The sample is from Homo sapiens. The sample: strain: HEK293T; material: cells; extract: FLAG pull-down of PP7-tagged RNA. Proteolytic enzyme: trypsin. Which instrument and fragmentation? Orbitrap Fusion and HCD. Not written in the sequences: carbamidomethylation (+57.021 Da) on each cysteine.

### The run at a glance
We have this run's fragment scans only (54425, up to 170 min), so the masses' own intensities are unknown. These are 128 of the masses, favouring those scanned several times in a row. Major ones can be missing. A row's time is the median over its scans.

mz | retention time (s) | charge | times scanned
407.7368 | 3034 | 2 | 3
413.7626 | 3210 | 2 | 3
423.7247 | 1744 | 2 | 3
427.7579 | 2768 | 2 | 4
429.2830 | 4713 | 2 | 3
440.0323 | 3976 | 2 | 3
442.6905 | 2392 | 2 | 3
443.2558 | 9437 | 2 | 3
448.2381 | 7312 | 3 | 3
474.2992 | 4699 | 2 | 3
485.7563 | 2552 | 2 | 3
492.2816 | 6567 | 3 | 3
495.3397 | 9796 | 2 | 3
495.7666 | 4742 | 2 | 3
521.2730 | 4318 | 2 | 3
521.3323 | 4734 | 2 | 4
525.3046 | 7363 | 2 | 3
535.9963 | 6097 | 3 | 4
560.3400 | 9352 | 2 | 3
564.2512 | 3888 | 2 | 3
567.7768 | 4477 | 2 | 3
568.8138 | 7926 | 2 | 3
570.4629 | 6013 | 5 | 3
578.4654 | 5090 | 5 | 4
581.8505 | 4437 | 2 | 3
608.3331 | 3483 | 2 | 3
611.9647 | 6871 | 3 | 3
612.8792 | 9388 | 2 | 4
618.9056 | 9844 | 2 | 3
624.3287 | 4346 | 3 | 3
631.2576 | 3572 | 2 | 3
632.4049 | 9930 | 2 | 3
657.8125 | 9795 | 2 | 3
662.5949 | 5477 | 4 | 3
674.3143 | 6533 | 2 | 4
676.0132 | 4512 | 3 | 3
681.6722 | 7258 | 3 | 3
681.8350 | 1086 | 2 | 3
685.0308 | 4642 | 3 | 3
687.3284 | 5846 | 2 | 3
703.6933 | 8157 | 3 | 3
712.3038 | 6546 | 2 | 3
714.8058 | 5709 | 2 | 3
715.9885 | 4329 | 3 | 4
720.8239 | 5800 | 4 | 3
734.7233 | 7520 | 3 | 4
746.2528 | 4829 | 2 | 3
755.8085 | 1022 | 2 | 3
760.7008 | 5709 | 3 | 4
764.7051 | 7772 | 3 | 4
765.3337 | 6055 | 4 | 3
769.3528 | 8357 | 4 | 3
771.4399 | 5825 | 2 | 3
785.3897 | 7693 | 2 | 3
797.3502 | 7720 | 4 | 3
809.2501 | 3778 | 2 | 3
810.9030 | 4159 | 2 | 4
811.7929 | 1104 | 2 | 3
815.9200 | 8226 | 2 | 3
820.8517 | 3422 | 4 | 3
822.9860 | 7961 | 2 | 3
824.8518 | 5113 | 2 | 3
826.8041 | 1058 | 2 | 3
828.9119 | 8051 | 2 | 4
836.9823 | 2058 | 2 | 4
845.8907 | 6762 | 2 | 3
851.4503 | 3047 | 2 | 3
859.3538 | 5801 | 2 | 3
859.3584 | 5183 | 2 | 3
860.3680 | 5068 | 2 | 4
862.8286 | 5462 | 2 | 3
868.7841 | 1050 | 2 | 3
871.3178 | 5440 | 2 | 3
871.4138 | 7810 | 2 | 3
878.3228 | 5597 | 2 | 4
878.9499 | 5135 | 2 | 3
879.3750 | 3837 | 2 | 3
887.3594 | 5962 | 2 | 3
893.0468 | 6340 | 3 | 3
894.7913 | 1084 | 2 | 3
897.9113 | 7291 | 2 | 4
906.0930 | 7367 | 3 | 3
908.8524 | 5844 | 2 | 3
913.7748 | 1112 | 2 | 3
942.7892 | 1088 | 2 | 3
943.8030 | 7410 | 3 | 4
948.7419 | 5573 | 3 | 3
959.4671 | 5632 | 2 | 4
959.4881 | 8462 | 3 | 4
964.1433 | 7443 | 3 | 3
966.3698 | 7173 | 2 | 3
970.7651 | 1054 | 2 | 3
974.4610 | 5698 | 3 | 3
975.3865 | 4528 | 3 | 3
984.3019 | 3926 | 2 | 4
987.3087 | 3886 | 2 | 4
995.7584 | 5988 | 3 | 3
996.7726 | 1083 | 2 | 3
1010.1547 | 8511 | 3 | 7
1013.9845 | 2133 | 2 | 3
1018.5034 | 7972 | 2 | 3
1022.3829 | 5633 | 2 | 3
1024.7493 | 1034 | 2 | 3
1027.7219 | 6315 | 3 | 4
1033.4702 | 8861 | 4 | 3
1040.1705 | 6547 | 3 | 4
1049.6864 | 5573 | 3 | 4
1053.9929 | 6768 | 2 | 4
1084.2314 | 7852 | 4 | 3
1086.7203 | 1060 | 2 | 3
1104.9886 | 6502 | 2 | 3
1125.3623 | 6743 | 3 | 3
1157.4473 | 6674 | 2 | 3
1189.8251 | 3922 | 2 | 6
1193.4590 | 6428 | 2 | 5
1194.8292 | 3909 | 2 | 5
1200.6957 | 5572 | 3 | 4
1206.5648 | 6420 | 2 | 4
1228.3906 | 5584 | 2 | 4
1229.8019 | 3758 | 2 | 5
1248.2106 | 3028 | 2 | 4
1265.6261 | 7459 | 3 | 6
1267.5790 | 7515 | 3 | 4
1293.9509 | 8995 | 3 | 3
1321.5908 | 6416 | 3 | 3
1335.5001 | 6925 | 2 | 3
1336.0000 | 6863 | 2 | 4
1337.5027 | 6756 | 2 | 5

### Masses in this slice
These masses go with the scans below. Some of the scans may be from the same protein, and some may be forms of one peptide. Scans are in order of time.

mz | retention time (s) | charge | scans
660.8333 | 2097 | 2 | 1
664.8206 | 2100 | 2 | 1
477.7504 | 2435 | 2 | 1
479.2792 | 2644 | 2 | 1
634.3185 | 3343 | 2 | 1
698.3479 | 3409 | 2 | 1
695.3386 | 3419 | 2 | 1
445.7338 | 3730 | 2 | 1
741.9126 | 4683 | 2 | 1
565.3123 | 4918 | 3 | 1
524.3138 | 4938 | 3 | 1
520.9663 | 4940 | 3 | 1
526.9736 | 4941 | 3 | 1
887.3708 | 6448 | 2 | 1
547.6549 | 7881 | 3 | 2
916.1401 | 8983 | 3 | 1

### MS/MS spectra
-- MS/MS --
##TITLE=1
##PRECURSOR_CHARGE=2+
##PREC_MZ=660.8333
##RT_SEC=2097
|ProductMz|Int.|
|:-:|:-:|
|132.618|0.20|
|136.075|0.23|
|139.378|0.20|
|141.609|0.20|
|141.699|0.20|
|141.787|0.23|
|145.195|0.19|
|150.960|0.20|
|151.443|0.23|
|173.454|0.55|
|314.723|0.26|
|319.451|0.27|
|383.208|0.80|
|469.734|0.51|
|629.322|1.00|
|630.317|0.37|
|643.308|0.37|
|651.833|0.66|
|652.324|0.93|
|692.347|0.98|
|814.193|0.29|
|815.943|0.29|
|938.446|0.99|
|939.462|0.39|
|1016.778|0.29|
Candidate: no reliable match

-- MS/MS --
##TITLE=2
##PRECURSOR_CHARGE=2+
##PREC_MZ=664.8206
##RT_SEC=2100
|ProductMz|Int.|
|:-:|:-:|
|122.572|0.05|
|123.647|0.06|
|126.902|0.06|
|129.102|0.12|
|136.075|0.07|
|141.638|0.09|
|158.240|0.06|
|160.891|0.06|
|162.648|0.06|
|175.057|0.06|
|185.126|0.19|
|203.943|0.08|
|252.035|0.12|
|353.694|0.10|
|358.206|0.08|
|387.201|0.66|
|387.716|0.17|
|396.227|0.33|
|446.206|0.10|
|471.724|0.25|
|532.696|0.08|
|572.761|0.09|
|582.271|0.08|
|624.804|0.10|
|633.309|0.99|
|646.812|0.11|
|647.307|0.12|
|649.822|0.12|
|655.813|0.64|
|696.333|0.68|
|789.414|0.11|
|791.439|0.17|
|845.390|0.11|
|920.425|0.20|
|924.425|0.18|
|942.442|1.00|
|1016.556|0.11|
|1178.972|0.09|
Candidate: YGR[+10.0083]PPDSHHSR[+10.0083] - secure
Protein: Serine/arginine-rich splicing factor 2 (SRSF2, Q01130)
What each peak is:
imm. Y	136.075
y1	185.126
b3	387.201
y8^2	471.724
b10^2	572.761
y5	633.309
p-H2O^2	655.813
b6	696.333
y7	845.390
b8	920.425
y8-H2O	924.425
y8	942.442

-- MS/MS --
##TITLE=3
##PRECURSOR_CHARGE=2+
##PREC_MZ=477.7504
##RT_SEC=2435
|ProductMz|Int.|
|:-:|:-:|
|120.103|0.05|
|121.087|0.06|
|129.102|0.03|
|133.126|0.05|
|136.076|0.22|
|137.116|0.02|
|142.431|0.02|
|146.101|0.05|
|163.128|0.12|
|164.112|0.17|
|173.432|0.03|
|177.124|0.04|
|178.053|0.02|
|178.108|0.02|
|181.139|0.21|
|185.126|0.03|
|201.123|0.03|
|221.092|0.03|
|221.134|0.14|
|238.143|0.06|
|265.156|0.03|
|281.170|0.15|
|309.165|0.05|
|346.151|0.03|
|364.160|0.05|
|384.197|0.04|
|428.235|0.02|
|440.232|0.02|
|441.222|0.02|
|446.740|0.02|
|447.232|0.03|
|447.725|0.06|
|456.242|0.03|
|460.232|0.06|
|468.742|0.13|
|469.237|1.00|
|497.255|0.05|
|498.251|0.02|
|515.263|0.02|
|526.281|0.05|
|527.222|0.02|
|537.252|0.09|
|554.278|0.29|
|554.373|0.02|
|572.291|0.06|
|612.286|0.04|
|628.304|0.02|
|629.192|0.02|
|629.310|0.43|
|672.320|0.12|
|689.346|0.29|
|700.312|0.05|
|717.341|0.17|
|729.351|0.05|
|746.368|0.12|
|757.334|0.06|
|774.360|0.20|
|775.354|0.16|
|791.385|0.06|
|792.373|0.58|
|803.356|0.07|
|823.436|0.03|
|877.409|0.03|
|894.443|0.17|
Candidate: R[+6.0201]YGGGGYGR[+6.0201] - secure
Protein: Serine/arginine-rich splicing factor 2 (SRSF2, Q01130)
What each peak is:
imm. Y	136.076
y1-H2O	163.128
y1-NH3	164.112
y1	181.139
int YG	221.092
y2-NH3	221.134
b2-NH3	309.165
y3-NH3	384.197
b4	440.232
y4-NH3	441.222
p-H2O^2	468.742
p-NH3^2	469.237
b5	497.255
y5	515.263
a6	526.281
b6-NH3	537.252
b6	554.278
y6	572.291
y7-NH3	612.286
y7	629.310
a7	689.346
b7-NH3	700.312
b7	717.341
a8	746.368
b8-NH3	757.334
b8	774.360
y8-NH3	775.354
y8	792.373

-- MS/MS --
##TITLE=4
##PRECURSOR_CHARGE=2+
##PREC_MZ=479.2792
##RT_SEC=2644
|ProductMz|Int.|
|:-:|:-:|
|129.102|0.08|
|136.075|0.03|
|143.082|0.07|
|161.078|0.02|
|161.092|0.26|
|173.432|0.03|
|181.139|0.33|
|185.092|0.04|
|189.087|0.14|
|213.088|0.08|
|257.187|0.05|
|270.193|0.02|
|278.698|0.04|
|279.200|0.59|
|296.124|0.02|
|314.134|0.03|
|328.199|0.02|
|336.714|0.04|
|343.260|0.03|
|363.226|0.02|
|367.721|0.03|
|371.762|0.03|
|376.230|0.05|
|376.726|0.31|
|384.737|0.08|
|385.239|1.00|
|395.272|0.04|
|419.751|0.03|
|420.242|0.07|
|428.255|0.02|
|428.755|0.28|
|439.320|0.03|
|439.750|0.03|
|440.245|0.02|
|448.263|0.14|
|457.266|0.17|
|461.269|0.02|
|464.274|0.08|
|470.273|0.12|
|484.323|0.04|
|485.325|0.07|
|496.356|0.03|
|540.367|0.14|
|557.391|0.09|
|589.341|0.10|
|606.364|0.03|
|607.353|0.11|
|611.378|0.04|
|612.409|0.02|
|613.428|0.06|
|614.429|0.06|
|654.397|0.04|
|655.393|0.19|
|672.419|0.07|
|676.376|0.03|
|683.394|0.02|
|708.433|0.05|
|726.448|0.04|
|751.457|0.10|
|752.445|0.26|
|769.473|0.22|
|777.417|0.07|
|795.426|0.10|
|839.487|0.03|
Candidate: TSPDTLR[+6.0201]R[+6.0201] - secure
Protein: Serine/arginine-rich splicing factor 2 (SRSF2, Q01130)
What each peak is:
a2	161.092
y1	181.139
int SP	185.092
b2	189.087
int PD	213.088
y4-H2O^2	270.193
y4^2	279.200
int PDT-H2O	296.124
int PDT	314.134
y5-NH3^2	328.199
y5^2	336.714
y2	343.260
y6-NH3^2	376.726
y6^2	385.239
y7-H2O^2	419.751
y7-NH3^2	420.242
y7^2	428.755
y3-NH3	439.320
p-H2O^2	470.273
y4-NH3	540.367
y4	557.391
int PDTLR[+6.0201]	589.341
y5-NH3	655.393
y5	672.419
y6-H2O	751.457
y6-NH3	752.445
y6	769.473
b7	777.417

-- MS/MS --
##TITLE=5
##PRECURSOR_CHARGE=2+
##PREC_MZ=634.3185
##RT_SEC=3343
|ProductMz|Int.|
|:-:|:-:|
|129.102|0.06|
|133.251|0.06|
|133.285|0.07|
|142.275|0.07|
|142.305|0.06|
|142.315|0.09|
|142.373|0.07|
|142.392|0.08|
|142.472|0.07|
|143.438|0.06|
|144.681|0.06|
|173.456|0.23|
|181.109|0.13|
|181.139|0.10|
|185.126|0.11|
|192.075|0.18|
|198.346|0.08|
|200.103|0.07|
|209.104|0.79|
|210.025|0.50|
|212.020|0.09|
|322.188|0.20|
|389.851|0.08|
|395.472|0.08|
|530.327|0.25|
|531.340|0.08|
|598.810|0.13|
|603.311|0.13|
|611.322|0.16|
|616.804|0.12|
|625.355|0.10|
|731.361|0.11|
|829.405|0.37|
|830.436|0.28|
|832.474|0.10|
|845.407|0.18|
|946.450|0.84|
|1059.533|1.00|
Candidate: AHLTNQYMQR[+6.0201] - secure
Protein: Polyadenylate-binding protein 1 (PABPC1, P11940) (or a close relative)
What each peak is:
a2	181.109
y1	181.139
b2	209.104
b3	322.188
y5	731.361
y6	845.407
y7	946.450
y8	1059.533

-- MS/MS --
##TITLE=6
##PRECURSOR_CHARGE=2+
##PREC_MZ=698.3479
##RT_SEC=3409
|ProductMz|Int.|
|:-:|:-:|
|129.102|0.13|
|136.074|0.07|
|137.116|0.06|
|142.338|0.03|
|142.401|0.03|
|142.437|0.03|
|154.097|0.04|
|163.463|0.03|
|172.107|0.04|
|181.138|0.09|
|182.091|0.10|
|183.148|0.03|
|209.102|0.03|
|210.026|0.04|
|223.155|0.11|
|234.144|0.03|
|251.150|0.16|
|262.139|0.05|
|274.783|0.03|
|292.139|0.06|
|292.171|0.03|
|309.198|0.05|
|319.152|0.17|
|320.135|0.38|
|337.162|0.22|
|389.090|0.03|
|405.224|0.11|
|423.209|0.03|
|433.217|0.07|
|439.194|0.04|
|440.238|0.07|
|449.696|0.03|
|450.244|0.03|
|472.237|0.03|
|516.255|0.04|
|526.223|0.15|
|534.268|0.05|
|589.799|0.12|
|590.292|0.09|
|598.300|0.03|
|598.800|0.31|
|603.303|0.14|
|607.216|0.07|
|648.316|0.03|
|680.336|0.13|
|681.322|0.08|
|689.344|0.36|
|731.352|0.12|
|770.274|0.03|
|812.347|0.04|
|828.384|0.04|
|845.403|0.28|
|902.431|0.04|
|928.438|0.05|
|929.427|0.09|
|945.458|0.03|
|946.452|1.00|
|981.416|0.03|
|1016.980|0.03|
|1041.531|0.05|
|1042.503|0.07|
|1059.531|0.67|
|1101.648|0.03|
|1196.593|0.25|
Compared with scan 5, this peptide measures about 128.06 Da heavier. The peaks in common include scan 5's y1, y5, y6, y7 and y8. Moved by the same mass: scan 5's b2 to 337.162 (b3 here), b3 to 450.244 (b4 here).
Candidate: QAHLTNQYMQR[+6.0201] - secure
Protein: Polyadenylate-binding protein 1 (PABPC1, P11940)
What each peak is:
imm. Y	136.074
a2	172.107
y1	181.138
b2-H2O	182.091
int AH	209.102
int HL-CO	223.155
int HL	251.150
y2-NH3	292.171
y2	309.198
b3-H2O	319.152
b3-NH3	320.135
b3	337.162
y6^2	423.209
b4-NH3	433.217
y3	440.238
b4	450.244
b5-NH3	534.268
y9-H2O^2	589.799
y9-NH3^2	590.292
y9^2	598.800
y4	603.303
b6-NH3	648.316
p-H2O^2	689.344
y5	731.352
y6-NH3	828.384
y6	845.403
y7-H2O	928.438
y7-NH3	929.427
y7	946.452
y8-H2O	1041.531
y8-NH3	1042.503
y8	1059.531
y9	1196.593

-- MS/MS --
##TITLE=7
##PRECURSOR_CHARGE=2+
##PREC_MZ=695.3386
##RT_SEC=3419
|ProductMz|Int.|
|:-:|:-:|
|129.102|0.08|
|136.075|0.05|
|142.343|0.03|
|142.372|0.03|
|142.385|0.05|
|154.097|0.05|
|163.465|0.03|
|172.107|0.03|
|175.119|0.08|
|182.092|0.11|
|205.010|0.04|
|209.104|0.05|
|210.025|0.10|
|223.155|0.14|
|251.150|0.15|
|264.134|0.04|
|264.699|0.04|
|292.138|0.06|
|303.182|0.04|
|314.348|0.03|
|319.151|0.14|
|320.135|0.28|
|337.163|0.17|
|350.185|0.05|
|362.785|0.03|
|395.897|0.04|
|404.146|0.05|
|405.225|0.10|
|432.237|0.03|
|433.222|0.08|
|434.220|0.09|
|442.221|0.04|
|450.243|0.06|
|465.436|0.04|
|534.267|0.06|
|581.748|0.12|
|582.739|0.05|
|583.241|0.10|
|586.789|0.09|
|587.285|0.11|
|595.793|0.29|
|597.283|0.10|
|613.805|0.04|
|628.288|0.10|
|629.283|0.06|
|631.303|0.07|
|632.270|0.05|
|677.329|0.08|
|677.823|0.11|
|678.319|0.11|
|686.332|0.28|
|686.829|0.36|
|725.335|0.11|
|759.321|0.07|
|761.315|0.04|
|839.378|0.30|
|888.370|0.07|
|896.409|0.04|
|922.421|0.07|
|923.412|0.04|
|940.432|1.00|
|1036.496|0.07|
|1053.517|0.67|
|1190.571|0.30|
Against scan 6, this peptide measures about 6.02 Da lighter. Shared peaks include scan 6's b3 and b4. Shifted by that mass: scan 6's y1 to 175.119, y2 to 303.182, y3 to 434.220, y4 to 597.283, y5 to 725.335.
Candidate: QAHLTNQYMQR - secure
Protein: Polyadenylate-binding protein 1 (PABPC1, P11940)
What each peak is:
imm. Y	136.075
a2	172.107
y1	175.119
b2-H2O	182.092
int AH	209.104
int HL-CO	223.155
int HL	251.150
y2	303.182
b3-H2O	319.151
b3-NH3	320.135
b3	337.163
b4-H2O	432.237
b4-NH3	433.222
y3	434.220
b4	450.243
b5-NH3	534.267
y9-H2O^2	586.789
y9-NH3^2	587.285
y9^2	595.793
y4	597.283
y10^2	631.303
p-H2O^2	686.332
p-NH3^2	686.829
y5	725.335
y6	839.378
y7-H2O	922.421
y7-NH3	923.412
y7	940.432
y8-NH3	1036.496
y8	1053.517
y9	1190.571

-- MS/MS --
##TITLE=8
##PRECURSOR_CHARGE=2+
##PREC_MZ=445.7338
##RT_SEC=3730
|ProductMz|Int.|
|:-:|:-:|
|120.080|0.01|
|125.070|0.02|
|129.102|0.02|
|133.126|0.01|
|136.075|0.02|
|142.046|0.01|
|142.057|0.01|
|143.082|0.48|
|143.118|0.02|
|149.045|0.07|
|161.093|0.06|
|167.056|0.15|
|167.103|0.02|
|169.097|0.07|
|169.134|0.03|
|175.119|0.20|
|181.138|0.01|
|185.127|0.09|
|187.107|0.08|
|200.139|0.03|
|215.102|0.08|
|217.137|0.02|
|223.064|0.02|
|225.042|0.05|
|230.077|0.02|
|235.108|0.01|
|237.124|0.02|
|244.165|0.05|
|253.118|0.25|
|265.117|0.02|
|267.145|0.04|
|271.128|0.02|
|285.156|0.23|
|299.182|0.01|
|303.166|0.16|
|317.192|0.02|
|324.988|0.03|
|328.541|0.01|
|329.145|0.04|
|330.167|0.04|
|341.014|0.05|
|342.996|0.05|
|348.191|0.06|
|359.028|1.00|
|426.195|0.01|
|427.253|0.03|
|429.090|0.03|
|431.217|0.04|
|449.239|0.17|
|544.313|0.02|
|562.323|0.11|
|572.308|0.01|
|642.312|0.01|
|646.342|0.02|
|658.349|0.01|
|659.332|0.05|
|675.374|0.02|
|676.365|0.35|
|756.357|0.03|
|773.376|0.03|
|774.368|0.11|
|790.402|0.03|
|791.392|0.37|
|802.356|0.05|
Candidate: VDNLTYR[+10.0083] - secure
Protein: Serine/arginine-rich splicing factor 2 (SRSF2, Q01130) (or a close relative)
What each peak is:
imm. Y	136.075
y1	185.127
a2	187.107
b2	215.102
b3	329.145
y2	348.191
y3	449.239
y4-H2O	544.313
y4	562.323
y5-H2O	658.349
y5-NH3	659.332
y5	676.365
y6-H2O	773.376
y6-NH3	774.368
y6	791.392

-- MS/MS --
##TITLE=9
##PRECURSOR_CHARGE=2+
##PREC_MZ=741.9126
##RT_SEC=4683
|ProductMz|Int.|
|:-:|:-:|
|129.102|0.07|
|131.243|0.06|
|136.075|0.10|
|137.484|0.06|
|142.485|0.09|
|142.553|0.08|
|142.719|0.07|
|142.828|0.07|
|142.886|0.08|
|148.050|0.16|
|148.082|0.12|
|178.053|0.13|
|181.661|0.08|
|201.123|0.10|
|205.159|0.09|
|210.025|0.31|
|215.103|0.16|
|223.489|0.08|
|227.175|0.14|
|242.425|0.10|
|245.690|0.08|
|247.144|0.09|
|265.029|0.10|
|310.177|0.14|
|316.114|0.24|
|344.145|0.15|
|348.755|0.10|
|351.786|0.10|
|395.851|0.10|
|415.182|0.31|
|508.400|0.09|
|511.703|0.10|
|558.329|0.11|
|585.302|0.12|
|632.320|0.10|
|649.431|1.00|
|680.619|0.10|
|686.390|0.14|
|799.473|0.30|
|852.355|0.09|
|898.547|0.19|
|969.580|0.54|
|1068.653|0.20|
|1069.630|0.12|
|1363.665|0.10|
Candidate: VDEAVAVLQAHQAK[+4.0251] - secure
Protein: Polyadenylate-binding protein 1 (PABPC1, P11940) (or a close relative)
What each peak is:
b2	215.103
int DEA	316.114
b3	344.145
b4	415.182
y5	558.329
y6	686.390
y7	799.473
y8	898.547
y9	969.580
y10	1068.653

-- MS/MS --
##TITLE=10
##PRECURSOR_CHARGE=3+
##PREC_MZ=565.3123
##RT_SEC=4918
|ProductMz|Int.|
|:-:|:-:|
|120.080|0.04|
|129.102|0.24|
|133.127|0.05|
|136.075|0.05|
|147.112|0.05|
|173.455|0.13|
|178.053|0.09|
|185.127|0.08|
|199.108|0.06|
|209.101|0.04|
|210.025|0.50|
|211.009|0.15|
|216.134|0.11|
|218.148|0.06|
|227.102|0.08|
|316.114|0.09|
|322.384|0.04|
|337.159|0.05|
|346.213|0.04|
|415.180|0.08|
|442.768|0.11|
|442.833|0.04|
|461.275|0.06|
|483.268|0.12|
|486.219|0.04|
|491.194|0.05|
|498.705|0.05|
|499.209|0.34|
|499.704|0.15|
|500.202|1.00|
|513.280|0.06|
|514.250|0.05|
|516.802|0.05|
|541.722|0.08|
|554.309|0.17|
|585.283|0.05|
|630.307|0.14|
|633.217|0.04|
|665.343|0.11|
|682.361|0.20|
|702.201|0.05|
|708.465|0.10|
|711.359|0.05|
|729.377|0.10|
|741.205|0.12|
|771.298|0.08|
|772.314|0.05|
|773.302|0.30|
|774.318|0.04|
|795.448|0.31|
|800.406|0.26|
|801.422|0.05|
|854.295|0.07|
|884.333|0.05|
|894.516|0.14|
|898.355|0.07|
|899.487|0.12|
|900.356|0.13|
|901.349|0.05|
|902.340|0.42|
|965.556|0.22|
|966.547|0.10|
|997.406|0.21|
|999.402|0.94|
Candidate: SKVDEAVAVLQAHQAK - secure
Protein: Polyadenylate-binding protein 1 (PABPC1, P11940) (or a close relative)
What each peak is:
y1-H2O	129.102
y1	147.112
b2-NH3	199.108
b2	216.134
y2	218.148
int DEA	316.114
y3	346.213
int VDEA	415.180
y4	483.268
y5	554.309
b6	630.307
y6-NH3	665.343
y6	682.361
b7-H2O	711.359
b7	729.377
y7	795.448
b8	800.406
y8	894.516
b9	899.487
y9	965.556

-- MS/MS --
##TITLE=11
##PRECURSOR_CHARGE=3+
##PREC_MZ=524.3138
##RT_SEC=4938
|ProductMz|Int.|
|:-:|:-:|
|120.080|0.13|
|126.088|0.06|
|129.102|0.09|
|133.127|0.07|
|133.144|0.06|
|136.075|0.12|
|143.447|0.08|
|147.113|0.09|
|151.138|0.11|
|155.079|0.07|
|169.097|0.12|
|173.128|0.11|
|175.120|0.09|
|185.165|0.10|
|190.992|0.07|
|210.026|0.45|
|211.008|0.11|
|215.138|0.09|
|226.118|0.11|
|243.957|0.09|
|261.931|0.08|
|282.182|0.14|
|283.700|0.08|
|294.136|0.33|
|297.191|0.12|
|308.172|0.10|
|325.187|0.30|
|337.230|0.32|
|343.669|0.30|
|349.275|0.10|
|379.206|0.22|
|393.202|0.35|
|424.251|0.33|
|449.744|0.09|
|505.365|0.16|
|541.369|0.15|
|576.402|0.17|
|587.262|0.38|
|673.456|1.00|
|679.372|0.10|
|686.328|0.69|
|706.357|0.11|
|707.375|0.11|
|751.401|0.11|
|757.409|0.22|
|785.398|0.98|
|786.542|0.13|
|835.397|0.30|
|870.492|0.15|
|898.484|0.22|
Candidate: HR[+6.0201]DGDVVLPAGVVVK[+4.0251] - secure
Protein: Smad nuclear-interacting protein 1 (SNIP1, Q8TAD8)
What each peak is:
y1-H2O	133.127
y1	151.138
int PA	169.097
int PAG	226.118
int LPA	282.182
b5^2	294.136
int PAGV	325.187
y7^2	337.230
b6^2	343.669
y3	349.275
b7^2	393.202
b8^2	449.744
y5	505.365
y6	576.402
b5	587.262
y7	673.456
b6	686.328
a7	757.409
b7	785.398
y8	786.542
a8	870.492
b8	898.484

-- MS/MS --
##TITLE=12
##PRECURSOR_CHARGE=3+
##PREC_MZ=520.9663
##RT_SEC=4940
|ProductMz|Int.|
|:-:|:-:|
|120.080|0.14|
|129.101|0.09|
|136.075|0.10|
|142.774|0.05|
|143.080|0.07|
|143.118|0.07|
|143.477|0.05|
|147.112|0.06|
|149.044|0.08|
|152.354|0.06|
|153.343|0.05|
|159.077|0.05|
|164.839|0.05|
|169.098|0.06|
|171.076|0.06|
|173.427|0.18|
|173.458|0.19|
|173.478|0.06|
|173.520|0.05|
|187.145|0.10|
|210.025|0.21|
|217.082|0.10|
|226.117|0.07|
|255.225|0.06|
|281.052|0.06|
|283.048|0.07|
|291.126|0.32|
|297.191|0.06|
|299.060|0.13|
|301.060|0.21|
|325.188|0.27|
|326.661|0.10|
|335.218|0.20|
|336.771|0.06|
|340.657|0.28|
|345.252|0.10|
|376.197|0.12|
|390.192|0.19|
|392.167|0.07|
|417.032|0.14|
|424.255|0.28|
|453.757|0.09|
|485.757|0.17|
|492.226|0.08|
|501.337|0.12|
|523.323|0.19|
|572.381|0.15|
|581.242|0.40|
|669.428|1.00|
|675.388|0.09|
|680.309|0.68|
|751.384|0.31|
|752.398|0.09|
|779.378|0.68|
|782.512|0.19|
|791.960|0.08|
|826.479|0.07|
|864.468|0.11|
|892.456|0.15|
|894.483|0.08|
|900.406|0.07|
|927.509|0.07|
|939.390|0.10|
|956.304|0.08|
Candidate: HRDGDVVLPAGVVVK - secure
Protein: Smad nuclear-interacting protein 1 (SNIP1, Q8TAD8)
What each peak is:
y1-H2O	129.101
y1	147.112
int PA	169.098
int PAG	226.117
b5^2	291.126
int PAGV	325.188
y7^2	335.218
b6^2	340.657
y3	345.252
b7^2	390.192
b3-NH3	392.167
int PAGVV	424.255
y5	501.337
int PAGVVV	523.323
y6	572.381
b5	581.242
y7	669.428
b6	680.309
a7	751.384
b7	779.378
y8	782.512
a8	864.468
b8	892.456

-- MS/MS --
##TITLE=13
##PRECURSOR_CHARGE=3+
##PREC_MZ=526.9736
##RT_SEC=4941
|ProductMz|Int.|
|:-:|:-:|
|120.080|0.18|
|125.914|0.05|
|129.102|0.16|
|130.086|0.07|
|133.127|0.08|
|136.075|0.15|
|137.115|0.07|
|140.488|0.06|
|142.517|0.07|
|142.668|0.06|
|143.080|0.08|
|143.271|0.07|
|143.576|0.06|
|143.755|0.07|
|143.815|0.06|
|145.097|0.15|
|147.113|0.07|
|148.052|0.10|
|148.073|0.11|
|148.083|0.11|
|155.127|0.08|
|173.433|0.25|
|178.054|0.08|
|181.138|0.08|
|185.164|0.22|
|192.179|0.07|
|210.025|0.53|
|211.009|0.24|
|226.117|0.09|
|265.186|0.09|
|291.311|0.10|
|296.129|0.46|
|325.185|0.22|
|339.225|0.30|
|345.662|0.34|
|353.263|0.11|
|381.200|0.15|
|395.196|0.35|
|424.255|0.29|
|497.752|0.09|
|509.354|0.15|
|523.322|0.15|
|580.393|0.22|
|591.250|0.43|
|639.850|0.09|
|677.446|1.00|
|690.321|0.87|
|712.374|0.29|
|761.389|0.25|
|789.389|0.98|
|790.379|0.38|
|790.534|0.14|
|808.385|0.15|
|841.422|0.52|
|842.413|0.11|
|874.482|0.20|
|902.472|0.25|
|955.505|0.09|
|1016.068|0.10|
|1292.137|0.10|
Candidate: HR[+10.0083]DGDVVLPAGVVVK[+8.0142] - secure
Protein: Smad nuclear-interacting protein 1 (SNIP1, Q8TAD8)
What each peak is:
y1-H2O	137.115
y1	155.127
int PAG	226.117
b5^2	296.129
int PAGV	325.185
y7^2	339.225
b6^2	345.662
y3	353.263
b7^2	395.196
int PAGVV	424.255
y5	509.354
int PAGVVV	523.322
y6	580.393
b5	591.250
y7	677.446
b6	690.321
a7	761.389
b7	789.389
y8	790.534
a8	874.482
b8	902.472

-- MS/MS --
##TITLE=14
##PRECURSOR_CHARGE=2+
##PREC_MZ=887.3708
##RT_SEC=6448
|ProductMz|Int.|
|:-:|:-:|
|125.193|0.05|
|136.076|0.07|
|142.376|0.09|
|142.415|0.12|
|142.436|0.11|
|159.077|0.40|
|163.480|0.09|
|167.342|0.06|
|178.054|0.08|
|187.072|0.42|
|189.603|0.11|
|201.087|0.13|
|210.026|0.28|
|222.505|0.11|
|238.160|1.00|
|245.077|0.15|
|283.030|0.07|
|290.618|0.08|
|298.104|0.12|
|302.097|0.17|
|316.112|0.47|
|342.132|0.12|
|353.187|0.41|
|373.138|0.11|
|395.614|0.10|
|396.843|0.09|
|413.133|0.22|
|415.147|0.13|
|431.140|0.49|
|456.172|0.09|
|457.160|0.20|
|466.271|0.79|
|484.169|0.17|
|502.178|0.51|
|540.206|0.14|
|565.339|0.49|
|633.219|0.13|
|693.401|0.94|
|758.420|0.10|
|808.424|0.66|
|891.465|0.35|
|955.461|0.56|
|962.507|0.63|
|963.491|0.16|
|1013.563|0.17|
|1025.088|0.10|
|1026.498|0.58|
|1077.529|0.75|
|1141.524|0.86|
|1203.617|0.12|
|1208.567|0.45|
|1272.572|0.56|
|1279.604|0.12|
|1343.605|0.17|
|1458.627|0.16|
Candidate: DAEDAMDAM[+15.9949]DGAVLDGR[+6.0201] - secure
Protein: Serine/arginine-rich splicing factor 2 (SRSF2, Q01130)
What each peak is:
a2	159.077
b2	187.072
int AE	201.087
y2	238.160
int ED	245.077
b3-H2O	298.104
b3	316.112
y3	353.187
b4-H2O	413.133
b4	431.140
y4	466.271
b5-H2O	484.169
b5	502.178
y5	565.339
b6	633.219
y7	693.401
y8	808.424
y9-CH4SO	891.465
y9	955.461
y10	1026.498
y11-CH4SO	1077.529
y11	1141.524
y12-CH4SO	1208.567
y12	1272.572
y13-CH4SO	1279.604
y13	1343.605
y14	1458.627

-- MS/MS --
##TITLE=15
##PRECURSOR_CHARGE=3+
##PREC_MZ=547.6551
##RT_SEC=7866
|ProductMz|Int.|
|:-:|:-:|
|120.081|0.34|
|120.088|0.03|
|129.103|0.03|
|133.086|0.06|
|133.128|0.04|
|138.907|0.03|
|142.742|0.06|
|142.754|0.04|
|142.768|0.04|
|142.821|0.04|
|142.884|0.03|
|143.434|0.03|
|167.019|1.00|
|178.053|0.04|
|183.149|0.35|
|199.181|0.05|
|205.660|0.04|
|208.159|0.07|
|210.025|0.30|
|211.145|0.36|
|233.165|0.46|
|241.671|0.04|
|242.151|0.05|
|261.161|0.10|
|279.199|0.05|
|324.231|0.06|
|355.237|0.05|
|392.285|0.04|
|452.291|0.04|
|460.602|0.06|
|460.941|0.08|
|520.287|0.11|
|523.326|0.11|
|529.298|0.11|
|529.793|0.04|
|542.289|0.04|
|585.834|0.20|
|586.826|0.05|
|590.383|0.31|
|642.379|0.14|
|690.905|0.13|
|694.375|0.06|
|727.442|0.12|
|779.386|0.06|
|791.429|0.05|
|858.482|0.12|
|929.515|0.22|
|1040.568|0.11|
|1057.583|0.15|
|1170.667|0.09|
Candidate: LFPLIQAMHPTLAGK[+4.0251] - secure
Protein: Polyadenylate-binding protein 1 (PABPC1, P11940) (or a close relative)
What each peak is:
imm. F	120.081
y1-H2O	133.128
int PL-CO	183.149
y2	208.159
int PL	211.145
a2	233.165
int IQ	242.151
b2	261.161
y3	279.199
int PLI	324.231
int LIQ	355.237
y4	392.285
int PLIQ	452.291
y13^3	460.941
y10-H2O^2	520.287
int PLIQA	523.326
y10^2	529.298
y11^2	585.834
y6	590.383
y12^2	642.379
y13^2	690.905
y7	727.442
y8	858.482
y9	929.515
y10-NH3	1040.568
y10	1057.583
y11	1170.667

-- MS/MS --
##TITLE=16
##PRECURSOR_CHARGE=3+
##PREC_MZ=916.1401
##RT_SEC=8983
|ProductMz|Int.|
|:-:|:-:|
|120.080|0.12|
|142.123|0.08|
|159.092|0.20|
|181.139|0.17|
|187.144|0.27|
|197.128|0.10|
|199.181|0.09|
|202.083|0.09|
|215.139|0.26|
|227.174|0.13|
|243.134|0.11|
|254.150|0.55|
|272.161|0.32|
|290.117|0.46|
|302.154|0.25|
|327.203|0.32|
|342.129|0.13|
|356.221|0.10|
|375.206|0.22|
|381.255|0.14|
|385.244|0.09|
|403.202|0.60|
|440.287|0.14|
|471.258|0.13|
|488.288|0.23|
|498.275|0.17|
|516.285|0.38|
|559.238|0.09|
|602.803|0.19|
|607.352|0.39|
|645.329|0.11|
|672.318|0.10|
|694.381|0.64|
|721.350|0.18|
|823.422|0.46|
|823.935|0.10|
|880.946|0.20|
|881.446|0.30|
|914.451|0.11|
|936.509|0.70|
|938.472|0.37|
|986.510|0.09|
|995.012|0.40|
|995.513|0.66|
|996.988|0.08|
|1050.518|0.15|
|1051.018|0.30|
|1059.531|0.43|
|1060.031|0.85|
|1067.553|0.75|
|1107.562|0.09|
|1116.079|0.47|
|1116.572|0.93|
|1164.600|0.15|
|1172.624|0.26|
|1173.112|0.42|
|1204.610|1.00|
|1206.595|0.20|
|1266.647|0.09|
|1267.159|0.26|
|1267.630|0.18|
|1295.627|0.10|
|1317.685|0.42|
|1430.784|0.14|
Candidate: ITGMLLEIDNSELLHMLESPESLR[+6.0201] - secure
Protein: Polyadenylate-binding protein 1 (PABPC1, P11940) (or a close relative)
What each peak is:
y1	181.139
a2	187.144
b2-H2O	197.128
int LL-CO	199.181
int NS	202.083
b2	215.139
int LL	227.174
int LE	243.134
b3-H2O	254.150
b3	272.161
int TGM	290.117
int GML	302.154
int LLE	356.221
a4	375.206
y3	381.255
b4	403.202
a5	488.288
b5-H2O	498.275
b5	516.285
y10^2	602.803
y5	607.352
y6	694.381
y7	823.422
y14^2	823.935
y15^2	880.946
y15^2 isotope	881.446
y8	936.509
y16^2	938.472
b9	986.510
y17^2	995.012
y17^2 isotope	995.513
y9-NH3	1050.518
y18-NH3^2	1051.018
y18^2	1059.531
y18^2 isotope	1060.031
y9	1067.553
y19-NH3^2	1107.562
y19^2	1116.079
y19^2 isotope	1116.572
y20^2	1172.624
y10	1204.610
y22^2	1266.647
y22^2 isotope	1267.159
y11	1317.685
y12	1430.784

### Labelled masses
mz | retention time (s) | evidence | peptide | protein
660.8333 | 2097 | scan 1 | not assigned | -
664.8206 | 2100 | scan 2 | YGR[+10.0083]PPDSHHSR[+10.0083] | SRSF2
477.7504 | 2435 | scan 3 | R[+6.0201]YGGGGYGR[+6.0201] | SRSF2
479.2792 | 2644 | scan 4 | TSPDTLR[+6.0201]R[+6.0201] | SRSF2
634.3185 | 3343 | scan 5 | AHLTNQYMQR[+6.0201] | PABPC1 (or a close relative)
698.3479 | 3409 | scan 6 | QAHLTNQYMQR[+6.0201] | PABPC1
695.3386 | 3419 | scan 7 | QAHLTNQYMQR | PABPC1
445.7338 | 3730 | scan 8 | VDNLTYR[+10.0083] | SRSF2 (or a close relative)
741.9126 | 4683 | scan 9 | VDEAVAVLQAHQAK[+4.0251] | PABPC1 (or a close relative)
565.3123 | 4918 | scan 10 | SKVDEAVAVLQAHQAK | PABPC1 (or a close relative)
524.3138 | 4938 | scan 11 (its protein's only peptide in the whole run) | HR[+6.0201]DGDVVLPAGVVVK[+4.0251] | SNIP1 (rests on one peptide)
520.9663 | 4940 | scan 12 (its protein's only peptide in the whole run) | HRDGDVVLPAGVVVK | SNIP1 (rests on one peptide)
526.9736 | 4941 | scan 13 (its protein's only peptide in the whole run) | HR[+10.0083]DGDVVLPAGVVVK[+8.0142] | SNIP1 (rests on one peptide)
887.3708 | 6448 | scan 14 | DAEDAMDAM[+15.9949]DGAVLDGR[+6.0201] | SRSF2
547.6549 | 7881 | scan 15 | LFPLIQAMHPTLAGK[+4.0251] | PABPC1 (or a close relative)
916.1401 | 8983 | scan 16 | ITGMLLEIDNSELLHMLESPESLR[+6.0201] | PABPC1 (or a close relative)

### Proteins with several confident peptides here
- Scans 2, 3, 4, 8 and 14: 5 peptides of Serine/arginine-rich splicing factor 2 (SRSF2, Q01130). These scans cover residues 18-32, 67-83, 92-102 and 109-117 of its 221 residues. 1 of the peptides could also come from a close relative.
- Scans 5, 6, 7, 9, 10, 15 and 16: 6 peptides of Polyadenylate-binding protein 1 (PABPC1, P11940). These scans cover residues 375-385 and 566-620 of its 636 residues. 5 of the peptides could also come from a close relative.